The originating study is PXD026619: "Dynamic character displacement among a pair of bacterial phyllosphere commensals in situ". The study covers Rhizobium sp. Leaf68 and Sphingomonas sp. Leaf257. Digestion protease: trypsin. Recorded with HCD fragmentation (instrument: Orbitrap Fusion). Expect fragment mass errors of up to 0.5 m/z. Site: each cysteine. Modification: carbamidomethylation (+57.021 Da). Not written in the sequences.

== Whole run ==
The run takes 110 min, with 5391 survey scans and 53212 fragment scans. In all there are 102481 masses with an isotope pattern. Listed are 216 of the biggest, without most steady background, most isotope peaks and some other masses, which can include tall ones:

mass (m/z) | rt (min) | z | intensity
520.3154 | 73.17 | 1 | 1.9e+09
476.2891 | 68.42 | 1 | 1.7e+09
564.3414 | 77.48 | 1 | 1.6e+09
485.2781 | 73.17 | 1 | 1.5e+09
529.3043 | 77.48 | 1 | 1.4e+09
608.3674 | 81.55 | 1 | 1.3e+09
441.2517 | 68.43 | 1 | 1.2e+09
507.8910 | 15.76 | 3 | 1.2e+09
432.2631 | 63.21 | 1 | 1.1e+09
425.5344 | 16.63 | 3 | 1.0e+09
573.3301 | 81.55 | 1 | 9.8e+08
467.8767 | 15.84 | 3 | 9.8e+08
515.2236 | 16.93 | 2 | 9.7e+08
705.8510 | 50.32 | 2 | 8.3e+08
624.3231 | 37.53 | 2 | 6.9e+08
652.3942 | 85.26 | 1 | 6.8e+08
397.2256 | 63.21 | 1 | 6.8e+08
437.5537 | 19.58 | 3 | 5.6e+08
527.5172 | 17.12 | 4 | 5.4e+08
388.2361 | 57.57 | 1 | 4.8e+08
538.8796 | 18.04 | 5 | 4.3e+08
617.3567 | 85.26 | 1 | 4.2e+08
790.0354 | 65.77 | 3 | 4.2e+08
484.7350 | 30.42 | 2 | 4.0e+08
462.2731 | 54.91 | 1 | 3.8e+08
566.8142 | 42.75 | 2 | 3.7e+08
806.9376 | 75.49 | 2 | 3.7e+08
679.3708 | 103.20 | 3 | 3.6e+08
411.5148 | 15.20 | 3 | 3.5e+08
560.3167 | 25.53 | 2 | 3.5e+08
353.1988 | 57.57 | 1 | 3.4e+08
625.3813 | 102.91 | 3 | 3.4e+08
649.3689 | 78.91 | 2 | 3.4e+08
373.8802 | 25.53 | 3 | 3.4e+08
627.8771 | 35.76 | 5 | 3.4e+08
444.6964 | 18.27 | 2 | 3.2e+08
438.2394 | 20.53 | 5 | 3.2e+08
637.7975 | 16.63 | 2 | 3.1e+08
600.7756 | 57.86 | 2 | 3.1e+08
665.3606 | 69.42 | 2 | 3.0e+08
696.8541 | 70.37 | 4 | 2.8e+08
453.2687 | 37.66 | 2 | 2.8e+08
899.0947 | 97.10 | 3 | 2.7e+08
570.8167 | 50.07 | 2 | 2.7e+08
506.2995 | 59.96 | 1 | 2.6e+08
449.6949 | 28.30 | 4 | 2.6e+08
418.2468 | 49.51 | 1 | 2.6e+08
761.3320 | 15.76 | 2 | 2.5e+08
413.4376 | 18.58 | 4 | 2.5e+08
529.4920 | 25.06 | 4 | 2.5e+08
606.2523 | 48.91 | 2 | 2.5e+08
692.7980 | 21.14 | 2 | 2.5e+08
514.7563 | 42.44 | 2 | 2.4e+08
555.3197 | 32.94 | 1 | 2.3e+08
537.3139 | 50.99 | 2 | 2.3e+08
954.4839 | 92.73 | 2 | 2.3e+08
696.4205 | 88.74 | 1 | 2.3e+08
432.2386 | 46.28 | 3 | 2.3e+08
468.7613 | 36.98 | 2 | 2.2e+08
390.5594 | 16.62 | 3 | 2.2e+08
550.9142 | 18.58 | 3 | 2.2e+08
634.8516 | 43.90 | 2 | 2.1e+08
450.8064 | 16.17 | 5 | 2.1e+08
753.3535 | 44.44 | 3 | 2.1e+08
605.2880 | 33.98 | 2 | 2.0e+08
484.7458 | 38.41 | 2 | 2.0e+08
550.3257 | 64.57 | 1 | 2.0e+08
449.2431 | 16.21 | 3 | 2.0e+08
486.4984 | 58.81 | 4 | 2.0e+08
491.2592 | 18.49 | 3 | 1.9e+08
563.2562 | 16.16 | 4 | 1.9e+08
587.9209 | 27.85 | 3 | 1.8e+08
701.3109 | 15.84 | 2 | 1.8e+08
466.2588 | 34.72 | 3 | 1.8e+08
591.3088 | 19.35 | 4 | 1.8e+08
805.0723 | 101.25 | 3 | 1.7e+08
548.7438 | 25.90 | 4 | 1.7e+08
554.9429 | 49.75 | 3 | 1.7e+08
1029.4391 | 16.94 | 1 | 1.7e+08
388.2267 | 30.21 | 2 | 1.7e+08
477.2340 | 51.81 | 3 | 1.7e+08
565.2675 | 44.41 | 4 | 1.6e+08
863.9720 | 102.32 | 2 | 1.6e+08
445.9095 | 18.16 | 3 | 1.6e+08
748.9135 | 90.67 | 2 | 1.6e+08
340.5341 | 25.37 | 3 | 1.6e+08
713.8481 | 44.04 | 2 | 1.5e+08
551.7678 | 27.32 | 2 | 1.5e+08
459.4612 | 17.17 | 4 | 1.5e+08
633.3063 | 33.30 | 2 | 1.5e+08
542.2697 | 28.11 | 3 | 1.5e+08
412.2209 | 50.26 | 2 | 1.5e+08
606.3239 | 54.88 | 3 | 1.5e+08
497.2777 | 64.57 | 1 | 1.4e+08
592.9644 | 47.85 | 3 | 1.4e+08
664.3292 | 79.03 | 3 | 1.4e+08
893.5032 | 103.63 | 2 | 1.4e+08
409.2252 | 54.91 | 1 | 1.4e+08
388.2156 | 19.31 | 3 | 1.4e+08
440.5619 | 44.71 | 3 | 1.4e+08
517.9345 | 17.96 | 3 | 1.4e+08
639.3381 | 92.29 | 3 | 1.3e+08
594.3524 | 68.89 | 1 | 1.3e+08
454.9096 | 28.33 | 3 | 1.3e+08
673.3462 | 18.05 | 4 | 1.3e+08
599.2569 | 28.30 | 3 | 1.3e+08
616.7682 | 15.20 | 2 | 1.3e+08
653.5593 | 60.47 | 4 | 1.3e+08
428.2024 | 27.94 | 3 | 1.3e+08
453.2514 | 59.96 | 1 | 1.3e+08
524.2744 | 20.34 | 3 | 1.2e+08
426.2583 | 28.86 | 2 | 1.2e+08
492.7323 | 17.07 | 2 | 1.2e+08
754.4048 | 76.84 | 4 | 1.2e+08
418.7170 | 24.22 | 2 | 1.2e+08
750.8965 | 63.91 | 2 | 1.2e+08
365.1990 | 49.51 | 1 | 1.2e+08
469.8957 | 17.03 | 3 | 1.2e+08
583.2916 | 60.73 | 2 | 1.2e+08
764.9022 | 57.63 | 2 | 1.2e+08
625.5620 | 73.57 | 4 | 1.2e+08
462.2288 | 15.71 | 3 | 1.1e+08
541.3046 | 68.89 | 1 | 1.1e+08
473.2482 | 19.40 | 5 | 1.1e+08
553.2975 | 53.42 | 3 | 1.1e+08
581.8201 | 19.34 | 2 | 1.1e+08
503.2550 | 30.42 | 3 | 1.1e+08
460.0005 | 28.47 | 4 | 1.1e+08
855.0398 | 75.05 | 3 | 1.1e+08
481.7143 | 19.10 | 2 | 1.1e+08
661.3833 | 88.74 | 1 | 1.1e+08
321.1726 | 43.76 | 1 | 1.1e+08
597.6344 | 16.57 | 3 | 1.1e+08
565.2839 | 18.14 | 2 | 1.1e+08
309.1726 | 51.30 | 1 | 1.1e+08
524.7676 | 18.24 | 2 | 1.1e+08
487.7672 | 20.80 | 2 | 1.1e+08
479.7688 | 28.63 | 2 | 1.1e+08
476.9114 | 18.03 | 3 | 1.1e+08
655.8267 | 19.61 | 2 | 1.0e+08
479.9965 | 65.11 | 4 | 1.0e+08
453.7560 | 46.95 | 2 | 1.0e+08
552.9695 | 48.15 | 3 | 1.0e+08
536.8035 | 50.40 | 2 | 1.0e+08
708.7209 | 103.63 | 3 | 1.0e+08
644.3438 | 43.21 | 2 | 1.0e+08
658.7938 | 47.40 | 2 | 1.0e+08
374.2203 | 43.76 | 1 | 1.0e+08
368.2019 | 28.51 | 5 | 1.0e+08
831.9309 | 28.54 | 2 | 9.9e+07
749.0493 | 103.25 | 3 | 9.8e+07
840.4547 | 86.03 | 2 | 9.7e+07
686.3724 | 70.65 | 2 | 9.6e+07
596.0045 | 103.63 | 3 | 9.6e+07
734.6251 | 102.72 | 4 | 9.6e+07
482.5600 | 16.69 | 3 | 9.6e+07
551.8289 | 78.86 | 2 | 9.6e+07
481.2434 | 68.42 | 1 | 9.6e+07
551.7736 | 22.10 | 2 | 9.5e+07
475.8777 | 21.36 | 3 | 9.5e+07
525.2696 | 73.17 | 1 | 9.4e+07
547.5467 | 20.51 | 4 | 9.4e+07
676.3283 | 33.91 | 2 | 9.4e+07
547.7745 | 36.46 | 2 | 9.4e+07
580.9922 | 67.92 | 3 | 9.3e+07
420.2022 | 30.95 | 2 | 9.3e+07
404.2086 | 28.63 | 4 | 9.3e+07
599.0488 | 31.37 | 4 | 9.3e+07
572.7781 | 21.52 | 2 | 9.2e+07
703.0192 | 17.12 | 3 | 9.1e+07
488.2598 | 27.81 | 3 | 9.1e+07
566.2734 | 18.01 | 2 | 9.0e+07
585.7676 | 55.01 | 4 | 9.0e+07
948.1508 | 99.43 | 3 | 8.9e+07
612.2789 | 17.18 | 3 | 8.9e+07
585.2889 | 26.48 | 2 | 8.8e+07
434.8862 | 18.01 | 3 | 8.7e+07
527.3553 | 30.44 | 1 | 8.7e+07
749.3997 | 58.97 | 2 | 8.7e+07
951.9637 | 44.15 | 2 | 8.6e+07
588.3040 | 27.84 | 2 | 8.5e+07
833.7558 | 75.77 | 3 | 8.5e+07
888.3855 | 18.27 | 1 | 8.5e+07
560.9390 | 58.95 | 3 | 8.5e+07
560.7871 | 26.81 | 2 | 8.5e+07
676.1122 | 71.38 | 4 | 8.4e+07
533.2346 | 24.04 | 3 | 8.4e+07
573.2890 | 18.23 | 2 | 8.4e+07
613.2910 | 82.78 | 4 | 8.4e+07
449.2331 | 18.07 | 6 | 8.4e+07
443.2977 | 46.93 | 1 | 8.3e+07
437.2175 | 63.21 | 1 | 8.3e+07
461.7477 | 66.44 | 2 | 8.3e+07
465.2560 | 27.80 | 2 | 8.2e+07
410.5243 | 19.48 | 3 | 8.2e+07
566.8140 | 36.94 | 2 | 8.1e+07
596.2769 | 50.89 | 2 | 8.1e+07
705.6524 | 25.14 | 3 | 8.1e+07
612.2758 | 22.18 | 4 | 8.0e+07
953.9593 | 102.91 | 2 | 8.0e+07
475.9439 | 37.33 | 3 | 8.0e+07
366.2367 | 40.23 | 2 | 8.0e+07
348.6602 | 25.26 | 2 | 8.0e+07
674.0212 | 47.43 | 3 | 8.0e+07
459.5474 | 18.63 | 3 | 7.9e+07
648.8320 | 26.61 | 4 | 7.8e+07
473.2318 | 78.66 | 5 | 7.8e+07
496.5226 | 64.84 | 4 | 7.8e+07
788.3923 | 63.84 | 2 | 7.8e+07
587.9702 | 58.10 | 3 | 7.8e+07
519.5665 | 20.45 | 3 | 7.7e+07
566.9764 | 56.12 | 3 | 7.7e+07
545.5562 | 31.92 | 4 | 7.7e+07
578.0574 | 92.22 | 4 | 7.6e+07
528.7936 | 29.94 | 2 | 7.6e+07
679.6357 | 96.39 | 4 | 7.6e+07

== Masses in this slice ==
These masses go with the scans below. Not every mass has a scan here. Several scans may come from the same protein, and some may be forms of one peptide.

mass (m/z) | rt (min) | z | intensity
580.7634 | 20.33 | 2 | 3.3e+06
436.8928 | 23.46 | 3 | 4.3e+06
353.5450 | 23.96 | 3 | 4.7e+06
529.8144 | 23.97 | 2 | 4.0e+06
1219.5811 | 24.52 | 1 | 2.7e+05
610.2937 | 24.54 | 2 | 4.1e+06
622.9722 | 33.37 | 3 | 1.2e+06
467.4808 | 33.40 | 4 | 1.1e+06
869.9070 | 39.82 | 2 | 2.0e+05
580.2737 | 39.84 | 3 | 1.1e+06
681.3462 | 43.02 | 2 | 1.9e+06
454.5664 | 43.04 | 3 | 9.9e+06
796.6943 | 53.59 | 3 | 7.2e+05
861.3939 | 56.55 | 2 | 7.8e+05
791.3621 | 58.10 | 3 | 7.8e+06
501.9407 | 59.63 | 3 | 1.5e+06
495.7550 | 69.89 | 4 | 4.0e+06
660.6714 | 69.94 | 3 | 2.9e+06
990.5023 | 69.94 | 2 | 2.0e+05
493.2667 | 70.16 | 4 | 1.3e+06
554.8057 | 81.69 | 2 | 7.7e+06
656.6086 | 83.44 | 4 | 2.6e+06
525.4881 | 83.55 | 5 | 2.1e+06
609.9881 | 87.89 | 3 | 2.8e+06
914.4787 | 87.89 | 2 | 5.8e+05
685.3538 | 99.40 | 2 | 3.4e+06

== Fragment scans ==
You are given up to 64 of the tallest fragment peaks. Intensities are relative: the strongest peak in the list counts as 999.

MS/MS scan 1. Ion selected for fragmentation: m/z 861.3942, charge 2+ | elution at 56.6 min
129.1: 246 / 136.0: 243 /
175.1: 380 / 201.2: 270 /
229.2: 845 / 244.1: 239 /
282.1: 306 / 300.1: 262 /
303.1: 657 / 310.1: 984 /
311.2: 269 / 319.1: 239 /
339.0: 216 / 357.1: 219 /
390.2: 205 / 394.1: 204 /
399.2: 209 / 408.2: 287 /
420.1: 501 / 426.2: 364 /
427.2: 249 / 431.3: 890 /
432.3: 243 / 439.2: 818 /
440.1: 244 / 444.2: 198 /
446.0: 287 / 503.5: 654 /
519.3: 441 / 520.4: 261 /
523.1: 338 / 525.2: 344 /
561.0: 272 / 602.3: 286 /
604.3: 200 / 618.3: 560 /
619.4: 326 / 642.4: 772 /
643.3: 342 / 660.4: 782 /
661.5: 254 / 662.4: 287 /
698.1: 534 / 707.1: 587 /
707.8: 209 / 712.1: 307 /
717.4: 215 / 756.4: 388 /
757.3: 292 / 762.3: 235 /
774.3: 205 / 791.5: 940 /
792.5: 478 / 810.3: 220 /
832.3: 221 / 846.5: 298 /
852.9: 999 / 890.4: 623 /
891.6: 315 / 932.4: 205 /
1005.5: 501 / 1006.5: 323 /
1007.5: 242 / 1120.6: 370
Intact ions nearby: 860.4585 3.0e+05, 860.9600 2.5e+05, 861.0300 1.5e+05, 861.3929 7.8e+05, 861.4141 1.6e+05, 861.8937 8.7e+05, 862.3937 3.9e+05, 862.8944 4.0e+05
Peak assignments:
310.1: b3
791.5: y6
431.3: y3
439.2: b4
660.4: y5
642.4: y10++
303.1: y2
503.5: y8++
890.4: y7
707.1: y11++
1005.5: y8
792.5: y6 13C
756.4: y12++
1120.6: y9
1006.5: y8 13C
891.6: y7 13C
282.1: a3
602.3: b5
561.0: y9++
661.5: y5 13C
129.1: y1-H2O
440.1: b4 13C
432.3: y3 13C
136.0: imm(Y)
832.3: b7
717.4: b6
774.3: y6-NH3
Matches:
* [Gln->pyro-Glu]-QVVEYDDVMNDQRK [0.99]

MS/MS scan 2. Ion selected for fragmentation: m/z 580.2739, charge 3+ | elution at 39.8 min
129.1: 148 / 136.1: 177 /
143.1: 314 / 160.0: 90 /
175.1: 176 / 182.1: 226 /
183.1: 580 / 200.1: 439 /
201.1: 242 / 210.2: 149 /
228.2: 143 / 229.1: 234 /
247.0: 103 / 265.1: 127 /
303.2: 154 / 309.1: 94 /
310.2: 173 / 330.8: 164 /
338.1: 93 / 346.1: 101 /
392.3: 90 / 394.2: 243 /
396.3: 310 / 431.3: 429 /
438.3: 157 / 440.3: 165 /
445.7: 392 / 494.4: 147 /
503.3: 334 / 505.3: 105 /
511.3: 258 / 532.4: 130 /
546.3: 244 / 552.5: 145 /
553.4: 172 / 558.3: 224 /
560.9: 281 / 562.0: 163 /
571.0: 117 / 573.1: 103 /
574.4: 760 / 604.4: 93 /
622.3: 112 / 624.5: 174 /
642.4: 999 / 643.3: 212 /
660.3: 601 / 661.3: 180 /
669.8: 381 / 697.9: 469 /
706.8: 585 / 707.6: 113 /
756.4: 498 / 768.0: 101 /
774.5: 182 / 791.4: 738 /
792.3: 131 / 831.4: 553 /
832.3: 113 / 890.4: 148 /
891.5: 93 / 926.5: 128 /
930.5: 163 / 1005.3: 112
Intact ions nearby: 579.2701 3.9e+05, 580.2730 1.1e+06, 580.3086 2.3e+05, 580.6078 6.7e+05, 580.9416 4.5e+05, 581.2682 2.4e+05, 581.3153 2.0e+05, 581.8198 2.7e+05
Against scan 1, this peptide measures about 17.03 Da heavier. The peaks in common include scan 1's y6, y7, y8, y8++, y9++, y10++, y11++ and y12++.
Peak assignments:
642.4: y10++
574.4: p-H2O+++
791.4: y6
660.3: y5
706.8: y11++
756.4: y12++
200.1: a2
431.3: y3
445.7: y7++
503.3: y8++
396.3: y6++
560.9: y9++
546.3: y4
774.5: y6-NH3
661.3: y5 13C
136.1: imm(Y)
310.2: b3-NH3 or b5++
330.8: y5++
930.5: b8-H2O
438.3: b4-H2O
303.2: y2
210.2: b2-H2O
129.1: y1-H2O
890.4: y7
228.2: b2
792.3: y6 13C
1005.3: y8
309.1: b3-H2O
891.5: y7 13C
Matches:
* QVVEYDDVMNDQRK [0.99]

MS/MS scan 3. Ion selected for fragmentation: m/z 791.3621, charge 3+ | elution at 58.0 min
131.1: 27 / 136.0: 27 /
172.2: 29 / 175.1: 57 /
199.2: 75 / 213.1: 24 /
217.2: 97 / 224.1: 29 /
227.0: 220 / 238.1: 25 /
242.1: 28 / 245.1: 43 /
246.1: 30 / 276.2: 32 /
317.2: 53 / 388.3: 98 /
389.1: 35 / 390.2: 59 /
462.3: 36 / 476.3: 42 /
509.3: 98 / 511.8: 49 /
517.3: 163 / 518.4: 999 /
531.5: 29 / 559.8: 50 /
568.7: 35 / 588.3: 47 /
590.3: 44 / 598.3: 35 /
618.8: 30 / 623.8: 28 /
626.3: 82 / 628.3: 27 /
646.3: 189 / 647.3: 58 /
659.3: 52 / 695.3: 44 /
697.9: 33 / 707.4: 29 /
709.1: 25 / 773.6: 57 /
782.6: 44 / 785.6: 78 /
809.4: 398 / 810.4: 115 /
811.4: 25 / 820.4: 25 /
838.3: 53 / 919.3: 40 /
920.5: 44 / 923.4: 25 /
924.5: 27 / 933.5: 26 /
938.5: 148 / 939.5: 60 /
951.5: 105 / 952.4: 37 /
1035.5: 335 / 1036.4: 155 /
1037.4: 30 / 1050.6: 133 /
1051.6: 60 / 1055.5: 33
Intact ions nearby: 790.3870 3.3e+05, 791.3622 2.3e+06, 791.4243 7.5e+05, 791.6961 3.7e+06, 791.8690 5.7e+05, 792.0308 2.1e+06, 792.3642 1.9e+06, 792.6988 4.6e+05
Peak assignments:
518.4: y9++
809.4: y7
1035.5: y9
646.3: y6
517.3: y5
1036.4: y9 13C
938.5: y8
1050.6: b9
951.5: b8
388.3: y4
217.2: a2
626.3: b5
1051.6: b9 13C
939.5: y8 13C
647.3: y6 13C
175.1: y1
317.2: y3
838.3: b7
590.3: b10++
920.5: y8-H2O
245.1: b2
952.4: b8 13C
389.1: y4 13C
598.3: a5
136.0: imm(Y)
628.3: y6-H2O
820.4: b7-H2O
Matches:
* MLDEHPDLVEGTPEYEEAAAR [0.99]

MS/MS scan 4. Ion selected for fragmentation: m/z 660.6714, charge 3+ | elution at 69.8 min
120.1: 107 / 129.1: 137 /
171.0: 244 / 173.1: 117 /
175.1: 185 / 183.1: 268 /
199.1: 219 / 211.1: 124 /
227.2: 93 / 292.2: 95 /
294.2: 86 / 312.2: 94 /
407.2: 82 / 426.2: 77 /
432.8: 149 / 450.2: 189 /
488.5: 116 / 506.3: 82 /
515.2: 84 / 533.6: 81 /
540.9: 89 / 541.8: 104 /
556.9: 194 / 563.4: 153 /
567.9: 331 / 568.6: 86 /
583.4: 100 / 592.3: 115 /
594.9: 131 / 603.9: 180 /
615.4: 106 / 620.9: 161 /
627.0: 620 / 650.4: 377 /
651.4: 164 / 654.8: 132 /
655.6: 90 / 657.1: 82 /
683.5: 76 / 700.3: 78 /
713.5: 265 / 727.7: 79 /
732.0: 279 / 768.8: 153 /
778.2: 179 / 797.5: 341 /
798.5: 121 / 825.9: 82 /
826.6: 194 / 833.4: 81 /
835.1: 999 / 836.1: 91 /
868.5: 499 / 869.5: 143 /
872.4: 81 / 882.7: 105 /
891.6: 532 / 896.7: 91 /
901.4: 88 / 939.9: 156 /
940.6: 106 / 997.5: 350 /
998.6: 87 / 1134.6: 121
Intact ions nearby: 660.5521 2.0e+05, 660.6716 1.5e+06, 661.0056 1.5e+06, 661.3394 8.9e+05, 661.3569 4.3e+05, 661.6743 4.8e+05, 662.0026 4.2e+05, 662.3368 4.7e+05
Peak assignments:
835.1: y13++
627.0: y15+++
891.6: y14++
868.5: y7
650.4: y5
997.5: y8
797.5: y6
567.9: y9++
713.5: y11++
199.1: b2
556.9: b9++
450.2: y3
175.1: y1
778.2: y12++
651.4: y5 13C
939.9: y15++
563.4: y4
869.5: y7 13C
654.8: p-H2O+++
798.5: y6 13C
1134.6: y9
592.3: b10++
120.1: imm(F)
583.4: b10-H2O++
312.2: b3
998.6: y8 13C
294.2: b3-H2O
657.1: b11-H2O++
426.2: b4
Matches:
* TPINEYKHEAFSLFQR [0.99]

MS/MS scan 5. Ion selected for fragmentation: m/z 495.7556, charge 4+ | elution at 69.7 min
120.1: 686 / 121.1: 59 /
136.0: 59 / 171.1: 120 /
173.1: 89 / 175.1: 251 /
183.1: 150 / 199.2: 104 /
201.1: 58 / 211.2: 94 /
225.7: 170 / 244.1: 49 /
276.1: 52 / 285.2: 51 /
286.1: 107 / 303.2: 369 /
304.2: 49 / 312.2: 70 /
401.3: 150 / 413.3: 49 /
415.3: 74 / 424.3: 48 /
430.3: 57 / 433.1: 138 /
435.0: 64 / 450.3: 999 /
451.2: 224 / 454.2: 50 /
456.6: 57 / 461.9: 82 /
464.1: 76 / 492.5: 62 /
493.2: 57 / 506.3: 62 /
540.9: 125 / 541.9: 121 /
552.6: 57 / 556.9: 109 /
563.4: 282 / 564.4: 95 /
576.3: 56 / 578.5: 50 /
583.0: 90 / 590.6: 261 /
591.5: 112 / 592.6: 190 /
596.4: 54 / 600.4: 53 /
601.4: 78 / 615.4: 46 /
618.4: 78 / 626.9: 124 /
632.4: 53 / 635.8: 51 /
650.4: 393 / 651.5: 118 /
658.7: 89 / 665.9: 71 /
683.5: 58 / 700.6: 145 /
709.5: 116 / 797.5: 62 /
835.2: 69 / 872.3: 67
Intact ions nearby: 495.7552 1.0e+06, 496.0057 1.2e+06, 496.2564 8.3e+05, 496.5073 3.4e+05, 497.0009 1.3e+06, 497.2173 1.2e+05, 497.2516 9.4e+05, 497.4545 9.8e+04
The same neutral mass as scan 4, in a different charge state and at about the same time. The peaks in common include scan 4's b3, b9++, b10++, y1, y3, y4, y5 and y6.
Peak assignments:
450.3: y3
120.1: imm(F)
650.4: y5
303.2: y2
563.4: y4
175.1: y1
451.2: y3 13C
592.6: b10++
225.7: y3++
700.6: b12-H2O++
171.1: a2
651.5: y5 13C
709.5: b12++
556.9: b9++
286.1: y2-NH3
199.2: b2
564.4: y4 13C
665.9: b11++
312.2: b3
797.5: y6
136.0: imm(Y)
285.2: y2-H2O
Matches:
* TPINEYKHEAFSLFQR [0.99]

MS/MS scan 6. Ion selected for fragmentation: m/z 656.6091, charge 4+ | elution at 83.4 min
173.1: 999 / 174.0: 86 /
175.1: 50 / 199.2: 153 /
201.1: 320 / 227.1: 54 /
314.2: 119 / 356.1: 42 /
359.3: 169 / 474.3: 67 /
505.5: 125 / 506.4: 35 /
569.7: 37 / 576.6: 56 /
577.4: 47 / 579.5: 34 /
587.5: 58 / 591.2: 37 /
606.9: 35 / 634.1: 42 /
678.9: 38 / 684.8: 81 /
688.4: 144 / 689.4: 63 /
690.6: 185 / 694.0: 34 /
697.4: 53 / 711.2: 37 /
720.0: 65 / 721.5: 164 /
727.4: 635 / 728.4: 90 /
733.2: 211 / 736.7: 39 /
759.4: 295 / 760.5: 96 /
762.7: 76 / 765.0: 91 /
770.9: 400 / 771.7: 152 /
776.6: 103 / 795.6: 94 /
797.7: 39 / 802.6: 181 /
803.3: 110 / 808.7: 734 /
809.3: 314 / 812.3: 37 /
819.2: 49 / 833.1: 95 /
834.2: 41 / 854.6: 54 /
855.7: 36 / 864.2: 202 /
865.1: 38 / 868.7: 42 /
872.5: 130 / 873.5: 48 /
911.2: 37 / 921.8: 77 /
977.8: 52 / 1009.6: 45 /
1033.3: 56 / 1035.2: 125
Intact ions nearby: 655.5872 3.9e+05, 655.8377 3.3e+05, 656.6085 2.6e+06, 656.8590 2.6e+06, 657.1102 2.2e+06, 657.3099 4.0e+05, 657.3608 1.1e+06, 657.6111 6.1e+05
Peak assignments:
173.1: a2
770.9: y19+++
201.1: b2
759.4: y7
733.2: y18+++
864.2: y14++
690.6: y17+++
359.3: y3
688.4: y6
872.5: y8
1035.2: y17++
505.5: y9++
314.2: b3
760.5: y7 13C
795.6: y13++
474.3: y4
689.4: y6 13C
587.5: y5
854.6: y8-H2O
873.5: y8 13C
1009.6: y9
634.1: y11++
855.7: y8-H2O 13C
Matches:
* SILLQNLDHHWKEHLATLDALR [0.99]

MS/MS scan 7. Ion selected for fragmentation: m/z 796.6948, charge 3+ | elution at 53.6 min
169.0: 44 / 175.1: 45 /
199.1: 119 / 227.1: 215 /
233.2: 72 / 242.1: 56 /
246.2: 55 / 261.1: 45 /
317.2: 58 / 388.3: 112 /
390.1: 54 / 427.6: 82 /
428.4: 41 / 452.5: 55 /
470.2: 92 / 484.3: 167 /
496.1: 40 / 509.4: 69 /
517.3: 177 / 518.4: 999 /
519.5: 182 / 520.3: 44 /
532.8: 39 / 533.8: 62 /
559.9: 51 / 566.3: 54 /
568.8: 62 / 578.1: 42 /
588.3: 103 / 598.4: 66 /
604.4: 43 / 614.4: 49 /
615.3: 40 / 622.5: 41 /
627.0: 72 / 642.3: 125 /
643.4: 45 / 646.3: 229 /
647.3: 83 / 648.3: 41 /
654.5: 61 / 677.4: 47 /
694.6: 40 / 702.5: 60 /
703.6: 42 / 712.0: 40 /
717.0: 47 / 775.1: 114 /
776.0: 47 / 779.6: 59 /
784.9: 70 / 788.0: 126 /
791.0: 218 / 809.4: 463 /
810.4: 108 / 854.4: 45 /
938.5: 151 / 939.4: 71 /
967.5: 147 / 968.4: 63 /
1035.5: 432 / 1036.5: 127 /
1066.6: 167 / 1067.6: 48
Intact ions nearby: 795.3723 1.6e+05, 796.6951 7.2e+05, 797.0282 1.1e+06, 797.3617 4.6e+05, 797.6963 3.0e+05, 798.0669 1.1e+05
Compared with scan 3, the neutral mass is about 16.00 Da heavier. Recurring here: scan 3's y3, y4, y5, y6, y7, y8, y9 and y9++. Shifted by that mass: that scan's b2 to 261.1, b5 to 642.3, b7 to 854.4, b8 to 967.5, b9 to 1066.6.
Peak assignments:
518.4: y9++
809.4: y7
1035.5: y9
646.3: y6
517.3: y5
1066.6: b9
484.3: b8++
938.5: y8
967.5: b8
642.3: b5
388.3: y4
810.4: y7 13C
588.3: y11-H2O++
647.3: y6 13C
427.6: b7++
233.2: a2
627.0: b11++
939.4: y8 13C
598.4: b10++
968.4: b8 13C
533.8: b9++
568.8: y10++
317.2: y3
246.2: y2
1067.6: b9 13C
677.4: b12++
261.1: b2
643.4: b5 13C
854.4: b7
175.1: y1
Matches:
* M[Oxidation]LDEHPDLVEGTPEYEEAAAR [0.99]

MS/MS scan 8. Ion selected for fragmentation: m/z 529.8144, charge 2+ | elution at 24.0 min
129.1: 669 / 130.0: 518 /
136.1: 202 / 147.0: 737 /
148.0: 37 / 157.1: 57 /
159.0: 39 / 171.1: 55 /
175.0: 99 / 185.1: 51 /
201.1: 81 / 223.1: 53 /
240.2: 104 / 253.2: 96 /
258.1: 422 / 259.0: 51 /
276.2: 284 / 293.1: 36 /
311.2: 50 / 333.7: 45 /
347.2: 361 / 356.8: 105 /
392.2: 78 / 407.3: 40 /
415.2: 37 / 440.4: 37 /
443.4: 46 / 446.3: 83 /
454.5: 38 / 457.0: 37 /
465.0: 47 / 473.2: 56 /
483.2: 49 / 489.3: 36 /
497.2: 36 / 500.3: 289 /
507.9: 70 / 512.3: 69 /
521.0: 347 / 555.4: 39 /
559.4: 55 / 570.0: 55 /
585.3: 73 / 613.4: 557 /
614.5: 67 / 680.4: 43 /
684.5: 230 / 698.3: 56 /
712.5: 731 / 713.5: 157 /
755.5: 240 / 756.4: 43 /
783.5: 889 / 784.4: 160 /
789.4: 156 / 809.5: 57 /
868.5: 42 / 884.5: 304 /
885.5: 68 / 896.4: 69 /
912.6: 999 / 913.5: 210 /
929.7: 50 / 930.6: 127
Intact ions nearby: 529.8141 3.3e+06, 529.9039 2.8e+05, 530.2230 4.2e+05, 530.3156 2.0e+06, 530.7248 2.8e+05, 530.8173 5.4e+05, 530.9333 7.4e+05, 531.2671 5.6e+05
Peak assignments:
912.6: b8
783.5: b7
147.0: y1
712.5: b6
129.1: y1-H2O
613.4: b5
347.2: y3
521.0: p-H2O++
500.3: b4
276.2: y2
755.5: a7
684.5: a6
913.5: b8 13C
784.4: b7 13C
713.5: b6 13C
789.4: y7
356.8: b6++
253.2: b2-NH3
446.3: y4
614.5: b5 13C
559.4: y5
483.2: b4-NH3
Matches:
* IRTEIVAEK [0.99]

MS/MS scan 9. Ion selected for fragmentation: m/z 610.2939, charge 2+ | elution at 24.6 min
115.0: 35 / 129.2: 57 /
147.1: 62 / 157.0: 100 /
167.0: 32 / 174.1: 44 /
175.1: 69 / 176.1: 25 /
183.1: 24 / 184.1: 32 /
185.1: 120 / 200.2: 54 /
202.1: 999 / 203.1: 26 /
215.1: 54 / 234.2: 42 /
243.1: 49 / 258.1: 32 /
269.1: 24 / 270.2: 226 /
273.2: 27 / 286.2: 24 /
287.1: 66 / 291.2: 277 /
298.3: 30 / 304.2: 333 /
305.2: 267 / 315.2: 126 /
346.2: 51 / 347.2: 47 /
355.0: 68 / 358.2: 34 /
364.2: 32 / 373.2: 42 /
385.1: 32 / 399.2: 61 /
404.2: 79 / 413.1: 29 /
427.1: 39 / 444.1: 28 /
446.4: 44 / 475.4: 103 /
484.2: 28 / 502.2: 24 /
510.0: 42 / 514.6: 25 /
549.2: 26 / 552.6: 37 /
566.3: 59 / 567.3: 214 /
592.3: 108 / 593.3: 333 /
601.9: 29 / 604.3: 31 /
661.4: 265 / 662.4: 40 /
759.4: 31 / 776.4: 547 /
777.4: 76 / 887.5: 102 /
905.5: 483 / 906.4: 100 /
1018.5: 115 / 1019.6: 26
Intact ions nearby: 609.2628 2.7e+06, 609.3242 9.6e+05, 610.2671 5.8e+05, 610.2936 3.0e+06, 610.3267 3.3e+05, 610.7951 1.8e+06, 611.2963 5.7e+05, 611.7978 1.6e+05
Peak assignments:
202.1: b2
776.4: y8
905.5: y9
291.2: y3
661.4: y7
567.3: y11++
315.2: b3
185.1: b2-NH3
1018.5: y10
475.4: y5
887.5: y9-H2O
906.4: y9 13C
404.2: y4
777.4: y8 13C
287.1: a3
147.1: y1
129.2: y1-H2O
174.1: a2
234.2: y2
662.4: y7 13C
427.1: b4-NH3
184.1: b2-H2O
759.4: y8-NH3
604.3: y6
298.3: b3-NH3
444.1: b4
273.2: y3-H2O
1019.6: y10 13C
Matches:
* SNIEDGEAIGSK [0.99]

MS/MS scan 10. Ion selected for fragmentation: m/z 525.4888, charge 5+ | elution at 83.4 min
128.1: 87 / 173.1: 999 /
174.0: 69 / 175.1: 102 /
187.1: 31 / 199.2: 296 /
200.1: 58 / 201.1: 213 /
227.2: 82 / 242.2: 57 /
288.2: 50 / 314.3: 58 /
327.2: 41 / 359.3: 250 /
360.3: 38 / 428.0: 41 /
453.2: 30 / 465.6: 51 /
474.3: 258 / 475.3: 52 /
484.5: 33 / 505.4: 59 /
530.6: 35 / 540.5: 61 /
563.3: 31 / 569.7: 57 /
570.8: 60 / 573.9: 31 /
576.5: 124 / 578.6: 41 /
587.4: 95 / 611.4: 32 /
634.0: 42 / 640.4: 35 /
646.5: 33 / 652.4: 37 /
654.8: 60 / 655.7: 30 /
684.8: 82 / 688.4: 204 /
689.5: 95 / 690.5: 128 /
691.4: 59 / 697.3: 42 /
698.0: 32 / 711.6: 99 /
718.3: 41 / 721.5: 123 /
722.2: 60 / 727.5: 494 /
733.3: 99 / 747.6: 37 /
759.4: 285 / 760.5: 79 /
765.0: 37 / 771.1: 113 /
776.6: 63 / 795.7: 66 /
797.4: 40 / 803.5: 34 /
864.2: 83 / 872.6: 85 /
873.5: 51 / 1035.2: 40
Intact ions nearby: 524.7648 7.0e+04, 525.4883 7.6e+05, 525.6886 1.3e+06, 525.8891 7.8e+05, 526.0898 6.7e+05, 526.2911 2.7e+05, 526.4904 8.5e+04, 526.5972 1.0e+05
The same neutral mass as scan 6, at another charge and at about the same time. Shared peaks include scan 6's y8, y11++, y13++, y14++, y17++, y17+++, y18+++ and y19+++.
Peak assignments:
173.1: a2
759.4: y7
474.3: y4
359.3: y3
201.1: b2
688.4: y6
690.5: y17+++
576.5: y14+++
771.1: y19+++
175.1: y1
733.3: y18+++
689.5: y6 13C
587.4: y5
872.6: y8
864.2: y14++
760.5: y7 13C
795.7: y13++
314.3: b3
475.3: y4 13C
873.5: y8 13C
288.2: y2
634.0: y11++
1035.2: y17++
360.3: y3 13C
Matches:
* SILLQNLDHHWKEHLATLDALR [0.99]

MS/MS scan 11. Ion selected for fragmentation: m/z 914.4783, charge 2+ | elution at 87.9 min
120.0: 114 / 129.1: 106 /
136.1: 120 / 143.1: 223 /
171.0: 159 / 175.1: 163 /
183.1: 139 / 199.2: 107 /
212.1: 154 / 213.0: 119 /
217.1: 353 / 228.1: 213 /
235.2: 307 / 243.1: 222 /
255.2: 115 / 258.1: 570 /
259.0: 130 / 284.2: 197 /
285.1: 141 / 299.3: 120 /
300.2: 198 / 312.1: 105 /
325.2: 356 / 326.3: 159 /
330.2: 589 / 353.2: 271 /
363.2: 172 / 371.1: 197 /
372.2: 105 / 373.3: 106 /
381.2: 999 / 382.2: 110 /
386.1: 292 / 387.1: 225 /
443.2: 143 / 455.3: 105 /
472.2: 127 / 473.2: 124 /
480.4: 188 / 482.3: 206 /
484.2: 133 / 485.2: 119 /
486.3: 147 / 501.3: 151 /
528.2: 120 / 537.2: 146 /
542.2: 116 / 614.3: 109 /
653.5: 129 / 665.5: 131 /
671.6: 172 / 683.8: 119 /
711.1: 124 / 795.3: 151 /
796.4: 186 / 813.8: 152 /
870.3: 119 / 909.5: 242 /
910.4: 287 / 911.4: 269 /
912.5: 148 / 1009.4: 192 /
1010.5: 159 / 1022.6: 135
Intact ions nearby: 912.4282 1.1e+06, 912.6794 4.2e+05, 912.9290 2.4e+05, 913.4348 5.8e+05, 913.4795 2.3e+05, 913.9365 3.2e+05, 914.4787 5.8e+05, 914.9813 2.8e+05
Peak assignments:
381.2: y3
330.2: b3
217.1: b2
909.5: y8
284.2: y2
480.4: y4
443.2: b4
1022.6: y9
120.0: imm(F)
382.2: y3 13C
199.2: b2-H2O
129.1: y1-H2O
312.1: b3-H2O
455.3: y8++
Matches:
* SELLSEFLTQEAVPHK [0.99]

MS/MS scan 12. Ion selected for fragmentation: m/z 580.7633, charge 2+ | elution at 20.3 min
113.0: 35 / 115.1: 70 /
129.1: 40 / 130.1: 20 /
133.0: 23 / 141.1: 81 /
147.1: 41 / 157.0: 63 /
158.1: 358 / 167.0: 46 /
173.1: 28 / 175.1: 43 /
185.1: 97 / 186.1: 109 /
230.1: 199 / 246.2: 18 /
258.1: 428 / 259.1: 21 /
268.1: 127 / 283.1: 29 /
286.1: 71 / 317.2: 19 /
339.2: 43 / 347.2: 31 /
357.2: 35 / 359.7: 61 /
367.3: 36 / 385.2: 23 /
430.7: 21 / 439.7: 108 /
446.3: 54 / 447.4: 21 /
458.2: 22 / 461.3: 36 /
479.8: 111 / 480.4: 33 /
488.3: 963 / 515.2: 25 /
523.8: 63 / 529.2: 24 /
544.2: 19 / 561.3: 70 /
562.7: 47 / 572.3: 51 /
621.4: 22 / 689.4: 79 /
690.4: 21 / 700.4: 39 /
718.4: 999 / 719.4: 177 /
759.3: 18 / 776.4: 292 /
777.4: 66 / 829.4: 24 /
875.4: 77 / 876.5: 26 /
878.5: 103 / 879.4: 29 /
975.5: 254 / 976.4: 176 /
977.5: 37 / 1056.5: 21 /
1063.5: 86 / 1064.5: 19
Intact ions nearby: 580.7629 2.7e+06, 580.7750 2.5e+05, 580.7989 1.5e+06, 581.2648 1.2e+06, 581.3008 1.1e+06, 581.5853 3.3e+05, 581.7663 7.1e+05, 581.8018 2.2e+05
Peak assignments:
718.4: y7
488.3: y9++
158.1: a2
975.5: y9
719.4: y7 13C
976.4: y9 13C
186.1: b2
439.7: y8++
878.5: y8
523.8: y10++
359.7: y7++
147.1: y1
129.1: y1-H2O
461.3: y5
879.4: y8 13C
283.1: b3
621.4: y6
317.2: y3
Matches:
* NAPCPCGSGLK [0.99]

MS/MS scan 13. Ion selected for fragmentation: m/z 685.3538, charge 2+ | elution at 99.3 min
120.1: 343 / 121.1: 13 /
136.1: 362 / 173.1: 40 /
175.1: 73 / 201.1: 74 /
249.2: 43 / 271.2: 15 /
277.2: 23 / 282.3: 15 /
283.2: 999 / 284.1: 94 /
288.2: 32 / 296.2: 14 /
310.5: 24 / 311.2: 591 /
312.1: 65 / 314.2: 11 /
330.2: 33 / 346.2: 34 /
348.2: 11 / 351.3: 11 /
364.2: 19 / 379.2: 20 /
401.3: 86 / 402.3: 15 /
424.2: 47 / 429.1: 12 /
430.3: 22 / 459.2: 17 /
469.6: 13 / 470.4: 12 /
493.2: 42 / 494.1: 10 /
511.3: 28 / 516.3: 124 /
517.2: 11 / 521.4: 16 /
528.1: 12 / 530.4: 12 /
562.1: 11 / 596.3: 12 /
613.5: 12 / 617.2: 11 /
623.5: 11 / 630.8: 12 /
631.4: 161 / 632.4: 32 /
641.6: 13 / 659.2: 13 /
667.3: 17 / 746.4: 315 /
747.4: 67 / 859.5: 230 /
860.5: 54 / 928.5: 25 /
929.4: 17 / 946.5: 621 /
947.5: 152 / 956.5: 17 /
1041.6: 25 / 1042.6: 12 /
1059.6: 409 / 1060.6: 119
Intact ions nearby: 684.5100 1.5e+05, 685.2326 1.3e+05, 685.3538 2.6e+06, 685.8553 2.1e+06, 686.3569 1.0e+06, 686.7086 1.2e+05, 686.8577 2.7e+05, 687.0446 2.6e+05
Peak assignments:
283.2: a2
946.5: y8
311.2: b2
1059.6: y9
136.1: imm(Y)
746.4: y6
859.5: y7
631.4: y5
947.5: y8 13C
516.3: y4
1060.6: y9 13C
401.3: y3
175.1: y1
747.4: y6 13C
860.5: y7 13C
424.2: b3
493.2: b4-H2O
632.4: y5 13C
288.2: y2
511.3: b4
928.5: y8-H2O
1041.6: y9-H2O
430.3: y7++
402.3: y3 13C
517.2: y4 13C
494.1: b4-H2O 13C
Matches:
* FYLSLDDDLLR [0.99]

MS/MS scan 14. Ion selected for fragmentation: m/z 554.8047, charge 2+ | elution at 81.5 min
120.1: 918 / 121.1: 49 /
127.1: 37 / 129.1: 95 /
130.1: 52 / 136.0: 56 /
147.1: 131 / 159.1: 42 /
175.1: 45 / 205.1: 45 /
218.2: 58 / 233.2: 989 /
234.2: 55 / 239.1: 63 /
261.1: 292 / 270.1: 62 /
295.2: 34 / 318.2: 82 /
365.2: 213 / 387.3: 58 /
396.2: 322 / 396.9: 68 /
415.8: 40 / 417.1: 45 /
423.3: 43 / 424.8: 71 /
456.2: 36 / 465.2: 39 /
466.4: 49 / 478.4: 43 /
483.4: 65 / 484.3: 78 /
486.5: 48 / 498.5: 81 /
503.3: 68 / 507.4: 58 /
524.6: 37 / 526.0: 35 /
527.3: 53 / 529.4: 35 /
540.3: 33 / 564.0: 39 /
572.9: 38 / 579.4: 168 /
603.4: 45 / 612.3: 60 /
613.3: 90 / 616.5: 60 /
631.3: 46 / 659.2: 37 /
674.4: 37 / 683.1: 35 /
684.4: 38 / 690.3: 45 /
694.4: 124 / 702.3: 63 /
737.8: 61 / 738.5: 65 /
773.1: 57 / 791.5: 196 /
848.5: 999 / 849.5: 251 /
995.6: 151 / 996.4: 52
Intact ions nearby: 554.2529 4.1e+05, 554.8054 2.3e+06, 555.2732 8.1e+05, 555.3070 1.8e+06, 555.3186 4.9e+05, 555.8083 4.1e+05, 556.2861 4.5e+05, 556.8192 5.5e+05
Peak assignments:
848.5: y8
233.2: a2
120.1: imm(F)
396.2: y7++
261.1: b2
849.5: y8 13C
365.2: y3
791.5: y7
579.4: y5
995.6: y9
147.1: y1
694.4: y6
129.1: y1-H2O
613.3: b6-H2O
318.2: b3
498.5: y9++
218.2: y2
996.4: y9 13C
631.3: b6
478.4: y4
Matches:
* IFGPDTLFAK [0.99]

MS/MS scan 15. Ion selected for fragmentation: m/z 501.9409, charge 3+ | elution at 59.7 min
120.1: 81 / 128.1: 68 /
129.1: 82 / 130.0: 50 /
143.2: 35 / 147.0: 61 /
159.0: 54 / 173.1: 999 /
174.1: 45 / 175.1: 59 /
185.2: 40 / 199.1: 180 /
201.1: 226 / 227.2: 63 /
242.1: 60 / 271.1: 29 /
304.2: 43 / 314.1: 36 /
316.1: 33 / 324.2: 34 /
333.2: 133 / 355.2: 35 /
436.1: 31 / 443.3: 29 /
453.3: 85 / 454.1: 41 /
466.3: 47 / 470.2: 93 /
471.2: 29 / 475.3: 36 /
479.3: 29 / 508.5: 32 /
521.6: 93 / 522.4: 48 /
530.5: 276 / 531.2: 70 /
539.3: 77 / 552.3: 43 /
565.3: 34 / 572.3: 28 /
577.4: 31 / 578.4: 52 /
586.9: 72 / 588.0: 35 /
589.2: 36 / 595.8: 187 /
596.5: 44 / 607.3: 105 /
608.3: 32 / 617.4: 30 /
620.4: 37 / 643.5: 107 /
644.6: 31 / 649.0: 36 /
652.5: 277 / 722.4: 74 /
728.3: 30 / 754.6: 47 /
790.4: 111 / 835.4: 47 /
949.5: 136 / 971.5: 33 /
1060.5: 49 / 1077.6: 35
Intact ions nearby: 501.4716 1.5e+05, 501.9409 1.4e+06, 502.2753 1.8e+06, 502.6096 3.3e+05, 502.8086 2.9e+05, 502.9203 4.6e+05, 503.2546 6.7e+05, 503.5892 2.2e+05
Relative to scan 6, the neutral mass is about 1119.61 Da lighter. Shared peaks include that scan's b2 and b3. Moved by the same mass, divided by the ion's charge: that scan's y17++ to 475.3 (y7++ here).
Peak assignments:
173.1: a2
652.5: y10++
530.5: y8-H2O++
201.1: b2
595.8: y9++
949.5: y7
333.2: y2
643.5: y10-H2O++
607.3: y4
470.2: y3
453.3: y3-NH3 or b11+++
129.1: y1-H2O
539.3: y8++
722.4: y5
147.0: y1
159.0: imm(W)
835.4: y6
475.3: y7++
314.1: b3
1077.6: y8
608.3: y4 13C
471.2: y3 13C
Matches:
* SILLQNLDHHWK [0.99]

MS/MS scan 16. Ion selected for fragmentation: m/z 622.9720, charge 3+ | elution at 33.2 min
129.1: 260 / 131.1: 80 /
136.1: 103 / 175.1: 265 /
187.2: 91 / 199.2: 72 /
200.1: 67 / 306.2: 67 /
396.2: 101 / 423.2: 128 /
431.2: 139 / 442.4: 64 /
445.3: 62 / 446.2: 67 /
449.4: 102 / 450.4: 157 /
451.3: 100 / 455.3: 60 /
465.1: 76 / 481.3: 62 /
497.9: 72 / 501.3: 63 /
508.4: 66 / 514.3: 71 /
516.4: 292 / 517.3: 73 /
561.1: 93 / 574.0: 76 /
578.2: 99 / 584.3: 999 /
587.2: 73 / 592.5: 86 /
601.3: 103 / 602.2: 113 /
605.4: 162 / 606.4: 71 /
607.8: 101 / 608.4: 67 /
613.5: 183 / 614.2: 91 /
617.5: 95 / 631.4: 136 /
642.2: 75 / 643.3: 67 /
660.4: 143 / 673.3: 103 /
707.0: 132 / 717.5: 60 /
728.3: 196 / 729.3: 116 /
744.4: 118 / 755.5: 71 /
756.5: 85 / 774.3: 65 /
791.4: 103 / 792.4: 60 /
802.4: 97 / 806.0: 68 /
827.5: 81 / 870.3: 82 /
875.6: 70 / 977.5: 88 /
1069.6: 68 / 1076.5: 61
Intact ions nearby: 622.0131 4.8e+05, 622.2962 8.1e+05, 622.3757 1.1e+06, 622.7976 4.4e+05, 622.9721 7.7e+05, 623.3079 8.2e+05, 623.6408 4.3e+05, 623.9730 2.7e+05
Relative to scan 2, this peptide measures about 128.09 Da heavier. Recurring here: scan 2's y3, y5, y6, y6++, y9++, y11++ and y12++.
Peak assignments:
584.3: b5
129.1: b2++ or y1-H2O
660.4: y5
431.2: y3
707.0: y11++
136.1: imm(Y)
791.4: y6
396.2: y6++
561.1: y9++
977.5: b8
756.5: y12++
870.3: y14++
806.0: y13++
1076.5: b9
455.3: b4
792.4: y6 13C
Matches:
* KQVVEYDDVMNDQRK [0.99]

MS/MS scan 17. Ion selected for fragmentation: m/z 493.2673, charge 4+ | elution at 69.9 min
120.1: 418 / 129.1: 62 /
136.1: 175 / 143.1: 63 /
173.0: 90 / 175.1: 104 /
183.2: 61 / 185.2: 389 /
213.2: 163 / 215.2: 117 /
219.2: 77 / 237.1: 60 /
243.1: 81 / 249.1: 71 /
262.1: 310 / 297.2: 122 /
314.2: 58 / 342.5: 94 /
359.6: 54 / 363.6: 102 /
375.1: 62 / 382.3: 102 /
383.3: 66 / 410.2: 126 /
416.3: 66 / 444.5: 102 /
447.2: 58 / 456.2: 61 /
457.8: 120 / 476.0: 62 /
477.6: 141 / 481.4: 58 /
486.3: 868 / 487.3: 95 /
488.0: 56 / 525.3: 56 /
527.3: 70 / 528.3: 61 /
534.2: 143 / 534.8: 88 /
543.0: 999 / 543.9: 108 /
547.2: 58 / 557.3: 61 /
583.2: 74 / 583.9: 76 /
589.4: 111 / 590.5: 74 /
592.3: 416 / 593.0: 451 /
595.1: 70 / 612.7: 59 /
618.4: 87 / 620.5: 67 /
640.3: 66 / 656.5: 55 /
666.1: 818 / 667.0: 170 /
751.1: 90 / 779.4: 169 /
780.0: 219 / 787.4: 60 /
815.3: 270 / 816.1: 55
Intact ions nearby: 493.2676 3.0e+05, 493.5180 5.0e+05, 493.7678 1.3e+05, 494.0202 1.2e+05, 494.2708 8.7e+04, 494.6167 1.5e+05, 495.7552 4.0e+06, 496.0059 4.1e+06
Peak assignments:
543.0: y9++
486.3: y8++
666.1: y11++
120.1: imm(F)
592.3: y10++
185.2: a2
262.1: y2
815.3: y15++
779.4: y14++
213.2: b2
457.8: y7++
175.1: y1
751.1: y13++
527.3: b6
640.3: b7
787.4: b8
314.2: a3
Matches:
* VLEAGGLFVLGTERHESR [0.99]

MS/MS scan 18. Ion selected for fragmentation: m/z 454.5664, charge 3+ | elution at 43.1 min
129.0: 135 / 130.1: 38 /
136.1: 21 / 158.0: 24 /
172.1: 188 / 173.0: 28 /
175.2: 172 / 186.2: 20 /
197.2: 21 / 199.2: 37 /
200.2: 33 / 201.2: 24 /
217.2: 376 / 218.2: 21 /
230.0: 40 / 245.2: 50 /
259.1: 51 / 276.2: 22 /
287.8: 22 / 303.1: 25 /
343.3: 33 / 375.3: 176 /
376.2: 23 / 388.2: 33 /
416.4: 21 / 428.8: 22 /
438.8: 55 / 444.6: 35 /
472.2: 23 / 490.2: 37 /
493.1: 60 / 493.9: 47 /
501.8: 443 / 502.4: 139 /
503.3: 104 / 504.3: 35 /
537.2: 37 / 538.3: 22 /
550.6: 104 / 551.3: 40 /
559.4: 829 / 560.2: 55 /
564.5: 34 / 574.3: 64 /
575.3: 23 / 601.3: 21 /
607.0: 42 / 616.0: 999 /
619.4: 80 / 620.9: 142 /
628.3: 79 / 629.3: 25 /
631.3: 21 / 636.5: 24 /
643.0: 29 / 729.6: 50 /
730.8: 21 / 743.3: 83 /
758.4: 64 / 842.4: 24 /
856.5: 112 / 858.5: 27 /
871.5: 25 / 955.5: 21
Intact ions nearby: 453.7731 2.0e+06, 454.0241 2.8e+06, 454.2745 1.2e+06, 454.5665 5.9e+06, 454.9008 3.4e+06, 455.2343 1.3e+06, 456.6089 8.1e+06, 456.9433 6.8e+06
Peak assignments:
616.0: y10++
559.4: y9++
501.8: y8++
217.2: a2
375.3: y3
175.2: y1
743.3: b6
619.4: y5
245.2: b2
490.2: y4
376.2: y3 13C
276.2: y2
Matches:
* MLDNIREDVTR [0.99]

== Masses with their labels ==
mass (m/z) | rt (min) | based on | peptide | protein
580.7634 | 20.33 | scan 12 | NAPCPCGSGLK | secA
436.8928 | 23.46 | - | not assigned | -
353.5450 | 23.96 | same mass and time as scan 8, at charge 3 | IRTEIVAEK | secA
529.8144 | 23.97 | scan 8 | IRTEIVAEK | secA
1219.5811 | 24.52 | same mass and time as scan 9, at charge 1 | SNIEDGEAIGSK | secA
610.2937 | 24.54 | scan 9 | SNIEDGEAIGSK | secA
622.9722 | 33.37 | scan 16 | KQVVEYDDVMNDQRK | secA
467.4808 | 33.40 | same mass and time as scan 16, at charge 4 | KQVVEYDDVMNDQRK | secA
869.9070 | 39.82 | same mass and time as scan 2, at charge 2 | QVVEYDDVMNDQRK | secA
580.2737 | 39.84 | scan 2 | QVVEYDDVMNDQRK | secA
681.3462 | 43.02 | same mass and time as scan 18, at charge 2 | MLDNIREDVTR | secA
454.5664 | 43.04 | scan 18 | MLDNIREDVTR | secA
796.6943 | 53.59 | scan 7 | M[Oxidation]LDEHPDLVEGTPEYEEAAAR | secA
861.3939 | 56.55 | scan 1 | [Gln->pyro-Glu]-QVVEYDDVMNDQRK | secA
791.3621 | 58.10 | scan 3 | MLDEHPDLVEGTPEYEEAAAR | secA
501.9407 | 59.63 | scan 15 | SILLQNLDHHWK | secA
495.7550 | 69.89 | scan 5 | TPINEYKHEAFSLFQR | secA
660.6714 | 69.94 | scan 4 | TPINEYKHEAFSLFQR | secA
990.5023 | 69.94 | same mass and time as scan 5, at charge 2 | TPINEYKHEAFSLFQR | secA
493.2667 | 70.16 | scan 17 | VLEAGGLFVLGTERHESR | secA
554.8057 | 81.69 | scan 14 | IFGPDTLFAK | secA
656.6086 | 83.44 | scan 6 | SILLQNLDHHWKEHLATLDALR | secA
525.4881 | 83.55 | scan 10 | SILLQNLDHHWKEHLATLDALR | secA
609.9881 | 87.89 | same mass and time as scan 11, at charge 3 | SELLSEFLTQEAVPHK | secA
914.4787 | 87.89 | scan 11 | SELLSEFLTQEAVPHK | secA
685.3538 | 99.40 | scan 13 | FYLSLDDDLLR | secA

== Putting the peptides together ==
- Scans 1, 2, 3, 4, 5, 6, 7, 8, 9, 10, 11, 12, 13, 14, 15, 16, 17 and 18: 14 peptides of Protein translocase subunit SecA (secA, A0ABU5LNX1, Sphingomonas sanguinis). These scans cover residues 449-464, 510-539, 542-559, 580-600, 604-615, 637-651, 758-779, 791-817 and 894-904 of its 914 residues.